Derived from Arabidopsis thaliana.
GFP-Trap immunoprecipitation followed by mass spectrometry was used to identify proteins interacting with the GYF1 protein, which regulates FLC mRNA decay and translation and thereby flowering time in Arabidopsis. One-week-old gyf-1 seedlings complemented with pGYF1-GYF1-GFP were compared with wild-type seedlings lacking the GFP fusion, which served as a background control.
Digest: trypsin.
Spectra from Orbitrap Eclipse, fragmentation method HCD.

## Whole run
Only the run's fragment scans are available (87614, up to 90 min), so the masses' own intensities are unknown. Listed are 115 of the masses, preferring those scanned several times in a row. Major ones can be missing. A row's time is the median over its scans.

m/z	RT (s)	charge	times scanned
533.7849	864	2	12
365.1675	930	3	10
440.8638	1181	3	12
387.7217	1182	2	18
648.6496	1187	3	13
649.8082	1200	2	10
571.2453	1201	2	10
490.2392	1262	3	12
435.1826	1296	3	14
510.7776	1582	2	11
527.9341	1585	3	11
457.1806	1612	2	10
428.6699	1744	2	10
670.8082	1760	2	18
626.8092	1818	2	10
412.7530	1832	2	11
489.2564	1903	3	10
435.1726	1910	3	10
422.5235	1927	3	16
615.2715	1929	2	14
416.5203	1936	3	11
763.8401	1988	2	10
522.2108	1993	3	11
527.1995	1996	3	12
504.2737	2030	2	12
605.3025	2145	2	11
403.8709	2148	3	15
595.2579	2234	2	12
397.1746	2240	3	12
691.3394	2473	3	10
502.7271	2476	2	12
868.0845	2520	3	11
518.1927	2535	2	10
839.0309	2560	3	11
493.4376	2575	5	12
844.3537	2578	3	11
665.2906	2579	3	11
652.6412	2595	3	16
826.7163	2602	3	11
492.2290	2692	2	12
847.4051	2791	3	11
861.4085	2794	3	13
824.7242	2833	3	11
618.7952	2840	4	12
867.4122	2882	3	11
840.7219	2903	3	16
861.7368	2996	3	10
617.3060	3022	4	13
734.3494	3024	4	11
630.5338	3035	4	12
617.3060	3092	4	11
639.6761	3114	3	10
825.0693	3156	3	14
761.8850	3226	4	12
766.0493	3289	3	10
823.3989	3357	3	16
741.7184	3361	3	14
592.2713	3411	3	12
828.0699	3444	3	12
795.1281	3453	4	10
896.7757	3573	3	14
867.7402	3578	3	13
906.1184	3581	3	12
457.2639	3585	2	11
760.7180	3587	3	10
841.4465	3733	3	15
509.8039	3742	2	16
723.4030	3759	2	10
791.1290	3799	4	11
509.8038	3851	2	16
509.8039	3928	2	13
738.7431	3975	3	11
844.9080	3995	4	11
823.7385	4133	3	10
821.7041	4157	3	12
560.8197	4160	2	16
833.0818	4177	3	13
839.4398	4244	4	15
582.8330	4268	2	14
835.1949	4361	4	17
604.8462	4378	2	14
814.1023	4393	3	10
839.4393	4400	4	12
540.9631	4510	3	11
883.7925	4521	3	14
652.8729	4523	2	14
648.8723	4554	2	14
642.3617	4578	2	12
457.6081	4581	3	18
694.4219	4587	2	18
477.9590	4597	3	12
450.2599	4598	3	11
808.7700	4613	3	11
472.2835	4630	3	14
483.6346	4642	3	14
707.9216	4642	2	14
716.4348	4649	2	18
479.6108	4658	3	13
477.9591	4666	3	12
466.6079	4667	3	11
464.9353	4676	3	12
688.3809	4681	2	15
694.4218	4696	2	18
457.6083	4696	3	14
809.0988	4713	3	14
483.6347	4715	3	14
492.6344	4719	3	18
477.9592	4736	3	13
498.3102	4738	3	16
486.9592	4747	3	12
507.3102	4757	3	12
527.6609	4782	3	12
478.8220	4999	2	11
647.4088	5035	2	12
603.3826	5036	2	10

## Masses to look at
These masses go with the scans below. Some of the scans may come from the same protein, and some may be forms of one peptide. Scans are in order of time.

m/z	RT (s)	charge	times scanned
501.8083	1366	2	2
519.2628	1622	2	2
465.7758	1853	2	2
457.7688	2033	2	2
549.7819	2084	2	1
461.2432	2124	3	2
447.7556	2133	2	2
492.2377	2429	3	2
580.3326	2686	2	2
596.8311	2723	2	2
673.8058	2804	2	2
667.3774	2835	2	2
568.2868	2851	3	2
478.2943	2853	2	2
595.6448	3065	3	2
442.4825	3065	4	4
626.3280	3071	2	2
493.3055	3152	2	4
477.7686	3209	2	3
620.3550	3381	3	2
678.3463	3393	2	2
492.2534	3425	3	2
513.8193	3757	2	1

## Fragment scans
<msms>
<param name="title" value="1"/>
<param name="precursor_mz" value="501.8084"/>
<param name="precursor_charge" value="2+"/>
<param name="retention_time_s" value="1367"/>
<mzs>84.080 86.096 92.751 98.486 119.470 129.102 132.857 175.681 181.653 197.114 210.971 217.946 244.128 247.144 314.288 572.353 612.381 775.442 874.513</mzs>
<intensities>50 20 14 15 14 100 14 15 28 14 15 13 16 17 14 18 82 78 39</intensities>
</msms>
Sequence: KVYPVLQR (0.90)
From: Leucine-rich repeat (LRR) family protein (AN1_LOCUS4092, A0A654EST8)
Fragment assignments:
y5: 612.381
y6: 775.442
y7: 874.513
immonium K-NH3: 84.080
immonium L/I: 86.096

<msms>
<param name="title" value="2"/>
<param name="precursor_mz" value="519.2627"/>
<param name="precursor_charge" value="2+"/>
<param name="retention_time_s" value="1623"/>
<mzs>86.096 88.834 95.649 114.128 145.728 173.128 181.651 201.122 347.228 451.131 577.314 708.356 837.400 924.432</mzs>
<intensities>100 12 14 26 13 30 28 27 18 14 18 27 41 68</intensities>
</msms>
Sequence: LSEMTESIK (0.75); or ISEMTESIK (0.20)
These differ only by I and L, which have the same mass.
From: NAD(P)H-quinone oxidoreductase subunit H, chloroplastic (ndhH, P56753)
Fragment assignments (top candidate):
y3: 347.228
y5: 577.314
y6: 708.356
y7: 837.400
y8: 924.432
b2: 201.122
a2: 173.128
immonium L/I: 86.096

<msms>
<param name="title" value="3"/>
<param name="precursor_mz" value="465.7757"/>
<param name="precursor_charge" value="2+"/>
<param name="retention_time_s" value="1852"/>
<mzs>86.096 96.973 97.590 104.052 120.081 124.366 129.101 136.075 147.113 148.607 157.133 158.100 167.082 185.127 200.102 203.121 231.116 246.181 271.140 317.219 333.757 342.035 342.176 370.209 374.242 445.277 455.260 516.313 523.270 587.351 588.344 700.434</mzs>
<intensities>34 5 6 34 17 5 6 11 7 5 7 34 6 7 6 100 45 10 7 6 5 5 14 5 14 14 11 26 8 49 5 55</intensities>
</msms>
Sequence: MVIAAAGAVK (0.99)
From: Probable mitochondrial-processing peptidase subunit beta, mitochondrial (MPPbeta, Q42290)
Fragment assignments:
y1: 147.113
y2: 246.181
y3: 317.219
y4: 374.242
y5: 445.277
y6: 516.313
y7: 587.351
y8: 700.434
b2: 231.116
y1-H2O: 129.101
a2: 203.121
int(IA-CO): 157.133
int(IA): 185.127
int(AAG): 200.102
int(AAAG): 271.140
immonium L/I: 86.096
immonium M: 104.052

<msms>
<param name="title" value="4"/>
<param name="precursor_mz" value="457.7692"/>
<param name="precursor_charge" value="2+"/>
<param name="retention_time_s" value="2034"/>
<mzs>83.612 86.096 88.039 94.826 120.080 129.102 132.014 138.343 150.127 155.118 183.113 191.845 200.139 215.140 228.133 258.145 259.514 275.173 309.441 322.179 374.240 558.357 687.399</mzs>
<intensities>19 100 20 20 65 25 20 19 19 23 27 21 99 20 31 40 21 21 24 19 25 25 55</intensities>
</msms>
Sequence: NLEALVQK (0.95)
From: Metallo-beta-lactamase domain-containing protein (At4g33540, A0A5S9XYR1)
Fragment assignments:
y2: 275.173
y3: 374.240
y5: 558.357
y6: 687.399
b2: 228.133
y1-H2O: 129.102
y2-NH3: 258.145
a2: 200.139
immonium L/I: 86.096

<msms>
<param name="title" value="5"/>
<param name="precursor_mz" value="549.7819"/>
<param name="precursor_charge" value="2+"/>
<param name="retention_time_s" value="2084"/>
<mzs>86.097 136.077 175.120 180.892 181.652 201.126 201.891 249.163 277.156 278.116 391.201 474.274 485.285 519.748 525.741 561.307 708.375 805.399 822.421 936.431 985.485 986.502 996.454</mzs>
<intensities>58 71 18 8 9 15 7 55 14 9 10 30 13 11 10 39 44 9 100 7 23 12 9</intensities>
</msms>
Sequence: IYNFSPTTR (0.99)
From: Peroxidase 45 (PER45, Q96522)
Fragment assignments:
y1: 175.120
y4: 474.274
y5: 561.307
y6: 708.375
y7: 822.421
y8: 985.485
b2: 277.156
b3: 391.201
b7-H2O: 805.399
a2: 249.163
int(YN): 278.116
immonium L/I: 86.097
immonium Y: 136.077

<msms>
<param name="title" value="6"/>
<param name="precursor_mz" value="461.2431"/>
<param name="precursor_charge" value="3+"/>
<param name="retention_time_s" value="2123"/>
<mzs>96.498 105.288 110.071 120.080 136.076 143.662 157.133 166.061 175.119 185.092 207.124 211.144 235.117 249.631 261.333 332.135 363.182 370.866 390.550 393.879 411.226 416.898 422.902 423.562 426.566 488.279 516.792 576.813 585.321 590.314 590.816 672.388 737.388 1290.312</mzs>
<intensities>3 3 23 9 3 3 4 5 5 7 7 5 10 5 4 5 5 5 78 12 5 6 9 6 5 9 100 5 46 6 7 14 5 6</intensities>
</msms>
Sequence: DPHGFRPLVMGR (0.99)
From: Amidophosphoribosyltransferase 2, chloroplastic (ASE2, Q9STG9)
Fragment assignments:
y1: 175.119
y3: 363.182
y6: 672.388
y8^2: 488.279
y9^2: 516.792
y10^2: 585.321
y10^3: 390.550
y11^3: 422.902
y10-NH3^2: 576.813
b3-H2O: 332.135
a2: 185.092
int(PH-CO): 207.124
int(PL): 211.144
int(PH): 235.117
immonium H: 110.071
immonium F: 120.080

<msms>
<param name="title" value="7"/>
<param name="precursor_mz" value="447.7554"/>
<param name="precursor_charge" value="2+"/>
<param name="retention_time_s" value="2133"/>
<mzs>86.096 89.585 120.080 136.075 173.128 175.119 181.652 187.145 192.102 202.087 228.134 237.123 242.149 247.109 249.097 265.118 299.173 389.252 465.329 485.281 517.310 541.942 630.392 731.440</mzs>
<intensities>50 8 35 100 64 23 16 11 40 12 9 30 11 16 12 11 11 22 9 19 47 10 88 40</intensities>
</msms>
Sequence: YTLQLTR (0.99)
From: Uncharacterized protein (At5g39080, A0A654G6D8)
Fragment assignments:
y1: 175.119
y3: 389.252
y4: 517.310
y5: 630.392
y6: 731.440
b2: 265.118
b2-H2O: 247.109
a2: 237.123
int(LQ): 242.149
immonium L/I: 86.096
immonium Y: 136.075

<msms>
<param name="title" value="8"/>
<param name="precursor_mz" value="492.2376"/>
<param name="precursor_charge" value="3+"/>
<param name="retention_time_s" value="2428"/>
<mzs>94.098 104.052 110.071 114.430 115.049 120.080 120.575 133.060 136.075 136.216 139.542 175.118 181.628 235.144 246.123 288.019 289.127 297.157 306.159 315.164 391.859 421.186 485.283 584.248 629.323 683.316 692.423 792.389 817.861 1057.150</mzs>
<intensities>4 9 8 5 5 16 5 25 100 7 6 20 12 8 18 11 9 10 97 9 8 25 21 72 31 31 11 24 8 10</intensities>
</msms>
Sequence: KNAVESYVYDMR (0.99)
From: Heat shock 70 kDa protein 14 (HSP70-14, Q9S7C0) (or a close relative)
Fragment assignments:
y1: 175.118
y2: 306.159
y3: 421.186
y4: 584.248
y5: 683.316
b6: 629.323
b6^2: 315.164
b7: 792.389
b3-NH3: 297.157
immonium M: 104.052
immonium Y: 136.075

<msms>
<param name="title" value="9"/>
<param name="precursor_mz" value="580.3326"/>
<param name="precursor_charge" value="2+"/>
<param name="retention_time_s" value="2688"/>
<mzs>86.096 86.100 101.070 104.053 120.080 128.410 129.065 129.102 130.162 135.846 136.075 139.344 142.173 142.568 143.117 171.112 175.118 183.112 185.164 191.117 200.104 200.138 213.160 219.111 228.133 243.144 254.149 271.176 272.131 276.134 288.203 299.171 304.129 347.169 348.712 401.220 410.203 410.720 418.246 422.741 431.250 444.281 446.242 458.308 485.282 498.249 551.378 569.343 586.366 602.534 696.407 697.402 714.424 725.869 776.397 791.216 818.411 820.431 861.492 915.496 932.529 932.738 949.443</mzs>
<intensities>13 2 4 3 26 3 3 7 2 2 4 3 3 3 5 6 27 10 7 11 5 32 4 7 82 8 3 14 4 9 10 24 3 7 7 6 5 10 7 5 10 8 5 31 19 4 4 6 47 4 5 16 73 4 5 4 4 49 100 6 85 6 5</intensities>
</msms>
Sequence: AGVAFQQGLIR (0.99)
From: Amidophosphoribosyltransferase 2, chloroplastic (ASE2, Q9STG9)
Fragment assignments:
y1: 175.118
y2: 288.203
y4: 458.308
y5: 586.366
y6: 714.424
y7: 861.492
y7^2: 431.250
y8: 932.529
b2: 129.065
b3: 228.133
b4: 299.171
b5: 446.242
y2-NH3: 271.176
y5-NH3: 569.343
y6-NH3: 697.402
y7-NH3^2: 422.741
y8-NH3: 915.496
a2: 101.070
a3: 200.138
a5: 418.246
int(VA-CO): 143.117
int(VA): 171.112
int(AF-CO): 191.117
int(AF): 219.111
int(FQ): 276.134
int(AFQ): 347.169
immonium L/I: 86.096
immonium F: 120.080

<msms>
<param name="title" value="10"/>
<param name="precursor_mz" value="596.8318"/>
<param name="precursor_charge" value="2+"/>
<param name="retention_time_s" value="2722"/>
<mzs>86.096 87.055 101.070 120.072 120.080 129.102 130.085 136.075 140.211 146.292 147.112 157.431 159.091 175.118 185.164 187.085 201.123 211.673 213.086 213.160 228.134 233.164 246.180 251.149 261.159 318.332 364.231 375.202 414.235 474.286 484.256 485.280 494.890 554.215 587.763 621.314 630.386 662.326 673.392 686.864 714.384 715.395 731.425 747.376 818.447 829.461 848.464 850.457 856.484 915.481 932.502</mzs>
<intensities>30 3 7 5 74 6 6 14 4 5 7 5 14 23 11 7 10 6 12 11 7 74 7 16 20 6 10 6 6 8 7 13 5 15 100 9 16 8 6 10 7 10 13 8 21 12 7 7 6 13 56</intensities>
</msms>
Sequence: FLNSTGVDIVK (0.99)
From: UDP-glycosyltransferase 72E2 (UGT72E2, Q9LVR1)
Fragment assignments:
y1: 147.112
y2: 246.180
y4: 474.286
y6: 630.386
y7: 731.425
y8: 818.447
y9: 932.502
b2: 261.159
b3: 375.202
y1-H2O: 129.102
y1-NH3: 130.085
y9-NH3: 915.481
a2: 233.164
int(IV-CO): 185.164
int(IV): 213.160
int(LN): 228.134
immonium L/I: 86.096
immonium N: 87.055
immonium F: 120.080

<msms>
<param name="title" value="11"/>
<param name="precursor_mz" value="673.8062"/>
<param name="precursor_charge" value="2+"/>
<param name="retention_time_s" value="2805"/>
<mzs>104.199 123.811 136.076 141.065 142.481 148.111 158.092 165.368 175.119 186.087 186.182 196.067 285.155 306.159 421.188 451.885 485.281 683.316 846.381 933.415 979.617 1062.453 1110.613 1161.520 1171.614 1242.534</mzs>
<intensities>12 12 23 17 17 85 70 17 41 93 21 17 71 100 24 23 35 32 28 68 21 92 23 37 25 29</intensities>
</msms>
Against scan 8, the neutral mass is about 128.09 Da lighter. The peaks in common include that scan's y1, y2, y3 and y5.
Sequence: NAVESYVYDMR (0.99)
From: Heat shock 70 kDa protein 14 (HSP70-14, Q9S7C0) (or a close relative)
Fragment assignments:
y1: 175.119
y2: 306.159
y3: 421.188
y5: 683.316
y6: 846.381
y7: 933.415
y8: 1062.453
y9: 1161.520
b2: 186.087
b3: 285.155
a2: 158.092
immonium Y: 136.076

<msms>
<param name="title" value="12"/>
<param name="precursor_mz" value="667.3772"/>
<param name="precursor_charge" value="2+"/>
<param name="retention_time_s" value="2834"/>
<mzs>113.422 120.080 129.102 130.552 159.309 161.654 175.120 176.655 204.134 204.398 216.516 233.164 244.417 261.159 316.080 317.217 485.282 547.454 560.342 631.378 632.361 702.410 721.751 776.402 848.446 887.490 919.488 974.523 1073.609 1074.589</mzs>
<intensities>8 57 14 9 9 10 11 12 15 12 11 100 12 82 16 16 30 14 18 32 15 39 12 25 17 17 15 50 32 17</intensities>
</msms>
Sequence: FLVSNAAAGSVIGK (0.99)
From: Protein BTR1 (BTR1, Q9LZ82)
Fragment assignments:
y2: 204.134
y3: 317.217
y6: 560.342
y7: 631.378
y8: 702.410
y10: 887.490
y11: 974.523
y12: 1073.609
b2: 261.159
y1-H2O: 129.102
a2: 233.164
immonium F: 120.080

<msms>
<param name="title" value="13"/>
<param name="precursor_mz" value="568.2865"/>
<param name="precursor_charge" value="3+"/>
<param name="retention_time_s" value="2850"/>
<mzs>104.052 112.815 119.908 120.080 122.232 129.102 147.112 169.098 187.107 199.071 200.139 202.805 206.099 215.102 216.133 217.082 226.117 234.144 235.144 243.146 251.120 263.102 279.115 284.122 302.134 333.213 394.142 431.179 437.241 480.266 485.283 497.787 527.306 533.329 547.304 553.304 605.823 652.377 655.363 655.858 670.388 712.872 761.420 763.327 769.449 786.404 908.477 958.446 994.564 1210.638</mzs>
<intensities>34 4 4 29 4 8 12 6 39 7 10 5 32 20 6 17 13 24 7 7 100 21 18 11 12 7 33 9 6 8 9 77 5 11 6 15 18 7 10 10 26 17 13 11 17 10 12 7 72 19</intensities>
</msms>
Sequence: MFDVSEPQVHSIVSK (0.99)
From: Eukaryotic translation initiation factor 3 subunit C (TIF3C1, O49160)
Fragment assignments:
y1: 147.112
y2: 234.144
y3: 333.213
y5: 533.329
y6: 670.388
y7: 769.449
y9: 994.564
y9^2: 497.787
y11: 1210.638
y11^2: 605.823
y12^2: 655.363
y12^3: 437.241
y13^2: 712.872
y14^2: 786.404
b2: 279.115
b3: 394.142
y1-H2O: 129.102
y2-H2O: 216.133
y6-H2O: 652.377
y10-H2O^2: 553.304
a2: 251.120
int(VS-H2O): 169.098
int(VS): 187.107
int(SE-H2O): 199.071
int(DV): 215.102
int(SE): 217.082
int(PQ): 226.117
int(FD): 263.102
int(DVS-H2O): 284.122
int(DVS): 302.134
int(DVSE): 431.179
immonium M: 104.052
immonium F: 120.080

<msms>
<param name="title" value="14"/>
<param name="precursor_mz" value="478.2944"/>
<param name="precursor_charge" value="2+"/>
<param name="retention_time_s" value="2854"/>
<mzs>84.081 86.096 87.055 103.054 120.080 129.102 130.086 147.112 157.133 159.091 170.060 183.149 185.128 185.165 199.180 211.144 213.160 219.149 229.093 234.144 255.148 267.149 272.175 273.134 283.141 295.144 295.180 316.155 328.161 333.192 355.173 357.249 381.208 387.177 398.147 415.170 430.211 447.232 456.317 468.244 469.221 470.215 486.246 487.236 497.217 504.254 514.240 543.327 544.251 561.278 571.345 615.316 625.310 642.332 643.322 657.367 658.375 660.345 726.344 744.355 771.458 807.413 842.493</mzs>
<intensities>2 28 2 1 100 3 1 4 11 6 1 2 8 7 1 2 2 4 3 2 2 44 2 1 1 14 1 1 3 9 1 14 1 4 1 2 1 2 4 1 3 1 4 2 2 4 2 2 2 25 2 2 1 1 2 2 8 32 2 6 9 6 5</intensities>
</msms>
Sequence: LALSDVPLK (0.99)
From: Kunitz trypsin inhibitor 5 (KTI5, Q9LMU2)
Fragment assignments:
y1: 147.112
y3: 357.249
y4: 456.317
y5: 571.345
y6: 658.375
y7: 771.458
y8: 842.493
b2: 185.128
y1-H2O: 129.102
y1-NH3: 130.086
a2: 157.133
immonium K-NH3: 84.081
immonium L/I: 86.096

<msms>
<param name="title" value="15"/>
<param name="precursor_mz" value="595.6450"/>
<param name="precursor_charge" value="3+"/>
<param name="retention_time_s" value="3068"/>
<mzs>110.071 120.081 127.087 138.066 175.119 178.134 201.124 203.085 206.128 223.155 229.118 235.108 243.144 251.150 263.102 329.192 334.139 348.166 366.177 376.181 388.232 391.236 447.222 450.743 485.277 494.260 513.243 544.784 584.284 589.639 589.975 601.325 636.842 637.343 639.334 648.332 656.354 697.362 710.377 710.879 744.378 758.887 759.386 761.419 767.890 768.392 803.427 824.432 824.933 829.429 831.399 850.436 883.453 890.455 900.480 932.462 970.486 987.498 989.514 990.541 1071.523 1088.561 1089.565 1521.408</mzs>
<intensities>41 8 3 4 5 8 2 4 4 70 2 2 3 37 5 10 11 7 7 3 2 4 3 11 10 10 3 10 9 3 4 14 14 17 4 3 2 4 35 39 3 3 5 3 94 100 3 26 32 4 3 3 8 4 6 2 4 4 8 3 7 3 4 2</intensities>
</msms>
Sequence: HIDFALTSPFGGGRPGR (0.99)
From: Small ribosomal subunit protein uS4z (RPS9B, Q9LXG1)
Fragment assignments:
y1: 175.119
y3: 329.192
y7: 656.354
y8: 803.427
y9: 900.480
y9^2: 450.743
y10: 987.498
y10^2: 494.260
y11: 1088.561
y11^2: 544.784
y12^2: 601.325
y13^2: 636.842
y14^2: 710.377
y15^2: 767.890
y16^2: 824.432
b2: 251.150
b3: 366.177
b4: 513.243
b5: 584.284
b6: 697.362
y7-NH3: 639.334
y9-NH3: 883.453
y10-NH3: 970.486
y11-NH3: 1071.523
y15-H2O^2: 758.887
y15-NH3^2: 759.386
b3-H2O: 348.166
b15-H2O^2: 768.392
a2: 223.155
precursor-H2O^3: 589.639
precursor-NH3^3: 589.975
int(ID-CO): 201.124
int(ID): 229.118
int(DF-CO): 235.108
int(DF): 263.102
int(DFA): 334.139
int(IDFA): 447.222
immonium H: 110.071
immonium F: 120.081
y13^2 isotope: 637.343
y14^2 isotope: 710.879
y16^2 isotope: 824.933
y11 isotope: 1089.565
Another precursor seems to contribute: AMVELEGAPFK, 2+, precursor 596.31. Ions: b2 203.085, y3 391.236, y6 648.332, y7 761.419, y8 890.455

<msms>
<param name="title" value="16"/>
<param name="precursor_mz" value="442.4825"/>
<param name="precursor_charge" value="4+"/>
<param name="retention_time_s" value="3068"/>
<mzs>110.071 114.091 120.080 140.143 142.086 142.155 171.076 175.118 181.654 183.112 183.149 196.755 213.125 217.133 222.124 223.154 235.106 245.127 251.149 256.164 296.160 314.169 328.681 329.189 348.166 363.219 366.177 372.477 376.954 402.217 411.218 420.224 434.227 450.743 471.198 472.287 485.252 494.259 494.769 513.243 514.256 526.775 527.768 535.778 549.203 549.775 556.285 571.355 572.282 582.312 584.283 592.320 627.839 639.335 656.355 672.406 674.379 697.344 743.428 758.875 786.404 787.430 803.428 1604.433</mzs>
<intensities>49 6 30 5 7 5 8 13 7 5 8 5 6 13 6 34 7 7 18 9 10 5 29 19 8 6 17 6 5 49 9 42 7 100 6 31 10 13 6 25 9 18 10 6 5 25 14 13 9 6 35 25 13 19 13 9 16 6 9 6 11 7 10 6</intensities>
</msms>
Against scan 15, the neutral mass is about 18.01 Da lighter. Recurring here: scan 15's b4, b5, y1, y3, y7, y8, y9^2 and y10^2. Moved by the same mass, divided by the ion's charge: scan 15's y11^2 to 535.778, y12^2 to 592.320, y13^2 to 627.839, y15^2 to 758.875.
Sequence: HIDFALT[Dehydrated]SPFGGGRPGR (0.80); or HIDFALTS[Dehydrated]PFGGGRPGR (0.10)
The doubt is over which residue is modified.
From: Small ribosomal subunit protein uS4z (RPS9B, Q9LXG1)
Fragment assignments (top candidate):
y1: 175.118
y3: 329.189
y7: 656.355
y7^2: 328.681
y8: 803.428
y8^2: 402.217
y9^2: 450.743
y10^2: 494.259
y11^2: 535.778
y12^2: 592.320
y13^2: 627.839
y15^2: 758.875
b2: 251.149
b3: 366.177
b4: 513.243
b5: 584.283
b8^2: 434.227
b10^2: 556.285
y6-NH3: 582.312
y7-NH3: 639.335
y8-NH3: 786.404
y10-H2O^2: 485.252
y11-H2O^2: 526.775
b3-H2O: 348.166
a2: 223.154
int(T[Dehydrated]S): 171.076
int(PF-CO): 217.133
int(PF): 245.127
immonium H: 110.071
immonium F: 120.080

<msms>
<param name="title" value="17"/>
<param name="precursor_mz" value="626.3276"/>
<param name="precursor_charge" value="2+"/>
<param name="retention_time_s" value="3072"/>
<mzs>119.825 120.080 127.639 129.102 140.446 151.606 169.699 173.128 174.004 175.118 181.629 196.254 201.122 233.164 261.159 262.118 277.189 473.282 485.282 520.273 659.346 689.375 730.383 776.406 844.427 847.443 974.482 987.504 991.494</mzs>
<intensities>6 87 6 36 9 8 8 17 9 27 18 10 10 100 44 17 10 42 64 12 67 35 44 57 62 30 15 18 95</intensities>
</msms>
Sequence: FIFNAGEGLQR (0.99)
From: tRNAse Z TRZ4, mitochondrial (TRZ4, F4J1H7) (or a close relative)
Fragment assignments:
y1: 175.118
y4: 473.282
y6: 659.346
y7: 730.383
y8: 844.427
y9: 991.494
b2: 261.159
a2: 233.164
int(FN): 262.118
immonium F: 120.080

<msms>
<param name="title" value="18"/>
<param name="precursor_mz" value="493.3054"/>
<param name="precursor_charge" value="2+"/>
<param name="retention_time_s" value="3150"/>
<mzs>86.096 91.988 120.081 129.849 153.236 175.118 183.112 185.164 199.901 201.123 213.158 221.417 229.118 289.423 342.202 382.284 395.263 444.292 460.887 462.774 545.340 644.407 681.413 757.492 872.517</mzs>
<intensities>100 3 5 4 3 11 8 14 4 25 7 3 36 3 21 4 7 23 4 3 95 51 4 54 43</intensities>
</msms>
Sequence: IDLVTGIVR (0.99)
From: Probable carotenoid cleavage dioxygenase 4, chloroplastic (CCD4, O49675)
Fragment assignments:
y1: 175.118
y4: 444.292
y5: 545.340
y6: 644.407
y7: 757.492
y8: 872.517
b2: 229.118
b3: 342.202
a2: 201.123
int(LV-CO): 185.164
int(LV): 213.158
immonium L/I: 86.096

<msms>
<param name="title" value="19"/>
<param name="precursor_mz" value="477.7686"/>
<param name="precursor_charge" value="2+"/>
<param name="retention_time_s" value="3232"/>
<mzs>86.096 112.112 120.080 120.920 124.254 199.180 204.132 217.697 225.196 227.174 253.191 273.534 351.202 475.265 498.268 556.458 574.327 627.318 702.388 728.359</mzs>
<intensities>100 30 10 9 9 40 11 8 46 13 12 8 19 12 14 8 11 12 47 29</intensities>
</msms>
Sequence: ILTEFFGK (0.99)
From: Heat shock 70 kDa protein 14 (HSP70-14, Q9S7C0) (or a close relative)
Fragment assignments:
y2: 204.132
y3: 351.202
y4: 498.268
y5: 627.318
y6: 728.359
b2: 227.174
a2: 199.180
immonium L/I: 86.096
immonium F: 120.080

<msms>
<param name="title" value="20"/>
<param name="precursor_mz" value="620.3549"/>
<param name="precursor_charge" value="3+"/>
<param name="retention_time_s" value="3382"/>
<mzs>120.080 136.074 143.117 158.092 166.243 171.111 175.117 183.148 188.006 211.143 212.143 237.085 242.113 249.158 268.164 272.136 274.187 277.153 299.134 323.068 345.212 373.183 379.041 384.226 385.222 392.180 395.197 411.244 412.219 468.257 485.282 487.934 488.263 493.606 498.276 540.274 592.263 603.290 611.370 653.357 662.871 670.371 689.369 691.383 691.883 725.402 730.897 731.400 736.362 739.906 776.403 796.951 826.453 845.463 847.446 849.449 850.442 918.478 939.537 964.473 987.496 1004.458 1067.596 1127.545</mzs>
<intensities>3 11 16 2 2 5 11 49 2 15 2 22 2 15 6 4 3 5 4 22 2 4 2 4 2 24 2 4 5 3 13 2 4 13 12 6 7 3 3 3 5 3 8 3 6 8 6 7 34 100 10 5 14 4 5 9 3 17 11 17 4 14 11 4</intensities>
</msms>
Sequence: AVPIPGSGLQLTNISHVR (0.99)
From: Chloroplast stem-loop binding protein of 41 kDa a, chloroplastic (CSP41A, Q9LYA9)
Fragment assignments:
y1: 175.117
y2: 274.187
y3: 411.244
y4: 498.276
y5: 611.370
y6: 725.402
y7: 826.453
y8: 939.537
y9: 1067.596
y12^2: 662.871
y13^2: 691.383
y14^2: 739.906
b2: 171.111
b3: 268.164
y1-NH3: 158.092
y14-H2O^2: 730.897
y14-NH3^2: 731.400
a2: 143.117
int(PGS): 242.113
int(PGSG): 299.134
int(PGSGL): 412.219
int(PGSGLQ): 540.274
Another precursor seems to contribute: LYDLPSFTER, 2+, precursor 620.81. Ions: b2 277.153, b3 392.180, y6 736.362, y7 849.449, y8 964.473

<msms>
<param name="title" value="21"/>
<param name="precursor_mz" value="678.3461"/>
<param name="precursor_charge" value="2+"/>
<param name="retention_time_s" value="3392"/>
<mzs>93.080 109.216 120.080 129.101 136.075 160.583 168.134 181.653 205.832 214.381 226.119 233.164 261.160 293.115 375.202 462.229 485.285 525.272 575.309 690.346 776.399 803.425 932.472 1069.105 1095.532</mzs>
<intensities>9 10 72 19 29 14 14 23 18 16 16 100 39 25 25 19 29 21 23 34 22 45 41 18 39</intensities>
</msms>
Sequence: FLYELDLSNNK (0.99)
From: Leucine-rich repeat (LRR) family protein (AN1_LOCUS4092, A0A654EST8)
Fragment assignments:
y3: 375.202
y4: 462.229
y5: 575.309
y6: 690.346
y7: 803.425
y8: 932.472
b2: 261.160
b9: 1095.532
y1-H2O: 129.101
a2: 233.164
int(YE): 293.115
immonium F: 120.080
immonium Y: 136.075

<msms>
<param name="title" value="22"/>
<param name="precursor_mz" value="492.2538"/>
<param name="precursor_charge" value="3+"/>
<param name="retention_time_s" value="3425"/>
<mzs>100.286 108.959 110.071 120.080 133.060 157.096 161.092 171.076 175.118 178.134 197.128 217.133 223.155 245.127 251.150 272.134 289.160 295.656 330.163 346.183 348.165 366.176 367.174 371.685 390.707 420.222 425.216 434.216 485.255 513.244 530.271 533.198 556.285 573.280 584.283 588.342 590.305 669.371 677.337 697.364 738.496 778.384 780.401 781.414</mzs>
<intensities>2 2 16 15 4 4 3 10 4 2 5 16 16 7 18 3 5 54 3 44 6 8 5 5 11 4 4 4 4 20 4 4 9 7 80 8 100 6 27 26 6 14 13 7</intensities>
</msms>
Against scan 15, the neutral mass is about 310.17 Da lighter. Recurring here: scan 15's b2, b3, b4, b5, b6 and y1. Moved by the same mass, divided by the ion's charge: that scan's y7 to 346.183 (y4 here), y9 to 590.305 (y6 here), y9^2 to 295.656 (y6^2 here), y10 to 677.337 (y7 here), y11 to 778.384 (y8 here).
Sequence: HIDFALTSPFGGGR (0.99)
From: Small ribosomal subunit protein uS4z (RPS9B, Q9LXG1)
Fragment assignments:
y1: 175.118
y3: 289.160
y4: 346.183
y6: 590.305
y6^2: 295.656
y7: 677.337
y8: 778.384
b2: 251.150
b3: 366.176
b4: 513.244
b5: 584.283
b6: 697.364
y3-NH3: 272.134
y6-NH3: 573.280
y7-H2O^2: 330.163
b3-H2O: 348.165
b7-H2O: 780.401
b7-H2O^2: 390.707
b8-H2O^2: 434.216
b10-H2O^2: 556.285
a2: 223.155
a6: 669.371
int(PF-CO): 217.133
int(PF): 245.127
immonium H: 110.071
immonium F: 120.080

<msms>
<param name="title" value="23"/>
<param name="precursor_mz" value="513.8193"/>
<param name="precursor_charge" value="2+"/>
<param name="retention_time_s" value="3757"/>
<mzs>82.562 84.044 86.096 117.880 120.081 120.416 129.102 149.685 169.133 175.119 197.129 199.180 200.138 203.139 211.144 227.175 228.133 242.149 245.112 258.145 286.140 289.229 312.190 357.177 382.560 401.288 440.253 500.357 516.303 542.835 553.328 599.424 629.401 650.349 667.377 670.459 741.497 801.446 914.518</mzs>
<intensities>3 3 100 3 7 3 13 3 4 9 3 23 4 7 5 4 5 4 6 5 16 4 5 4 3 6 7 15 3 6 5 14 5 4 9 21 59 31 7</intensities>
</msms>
Sequence: DGIAAVVLLR (0.99)
From: Thioredoxin superfamily protein (At5g65840, Q8L5Y8)
Fragment assignments:
y1: 175.119
y3: 401.288
y4: 500.357
y5: 599.424
y6: 670.459
y7: 741.497
b3: 286.140
b4: 357.177
a3: 258.145
int(LL-CO): 199.180
int(LL): 227.175
int(GIA): 242.149
immonium L/I: 86.096

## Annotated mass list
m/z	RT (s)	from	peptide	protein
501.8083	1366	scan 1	KVYPVLQR	Leucine-rich repeat (LRR) family protein (A0A654EST8)
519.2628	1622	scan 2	LSEMTESIK (I or L uncertain)	ndhH
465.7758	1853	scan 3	MVIAAAGAVK	MPPbeta
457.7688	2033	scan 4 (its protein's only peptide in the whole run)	NLEALVQK	Metallo-beta-lactamase domain-containing protein (A0A5S9XYR1) (rests on one peptide)
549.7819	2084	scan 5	IYNFSPTTR	PER45
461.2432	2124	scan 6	DPHGFRPLVMGR	ASE2
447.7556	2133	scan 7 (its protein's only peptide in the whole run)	YTLQLTR	Uncharacterized protein (A0A654G6D8) (rests on one peptide)
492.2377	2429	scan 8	KNAVESYVYDMR	HSP70-14 (or a close relative)
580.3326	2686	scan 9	AGVAFQQGLIR	ASE2
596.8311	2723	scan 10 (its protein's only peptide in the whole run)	FLNSTGVDIVK	UGT72E2 (rests on one peptide)
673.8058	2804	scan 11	NAVESYVYDMR	HSP70-14 (or a close relative)
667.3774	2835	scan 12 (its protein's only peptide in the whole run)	FLVSNAAAGSVIGK	BTR1 (rests on one peptide)
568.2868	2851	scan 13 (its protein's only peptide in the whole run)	MFDVSEPQVHSIVSK	TIF3C1 (rests on one peptide)
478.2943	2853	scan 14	LALSDVPLK	KTI5
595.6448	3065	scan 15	HIDFALTSPFGGGRPGR	RPS9B
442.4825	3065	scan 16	HIDFALT[Dehydrated]SPFGGGRPGR (site uncertain)	RPS9B
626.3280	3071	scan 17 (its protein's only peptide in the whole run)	FIFNAGEGLQR	TRZ4 (or a close relative) (rests on one peptide)
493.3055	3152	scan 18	IDLVTGIVR	CCD4
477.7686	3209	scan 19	ILTEFFGK	HSP70-14 (or a close relative)
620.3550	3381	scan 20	AVPIPGSGLQLTNISHVR	CSP41A
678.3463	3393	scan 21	FLYELDLSNNK	Leucine-rich repeat (LRR) family protein (A0A654EST8)
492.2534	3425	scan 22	HIDFALTSPFGGGR	RPS9B
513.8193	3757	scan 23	DGIAAVVLLR	Thioredoxin superfamily protein (Q8L5Y8)

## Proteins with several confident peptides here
- Scans 1 and 21: 2 peptides of Leucine-rich repeat (LRR) family protein (AN1_LOCUS4092, A0A654EST8). These scans cover residues 126-133 and 223-233 of its 494 residues.
- Scans 6 and 9: 2 peptides of Amidophosphoribosyltransferase 2, chloroplastic (ASE2, Q9STG9). These scans cover residues 259-270 and 382-392 of its 561 residues.
- Scans 8, 11 and 19: 3 peptides of Heat shock 70 kDa protein 14 (HSP70-14, Q9S7C0). These scans cover residues 350-357 and 623-634 of its 831 residues. Each could also come from a close relative.
- Scans 15, 16 and 22: 2 peptides of Small ribosomal subunit protein uS4z (RPS9B, Q9LXG1). These scans cover residues 157-173 of its 198 residues.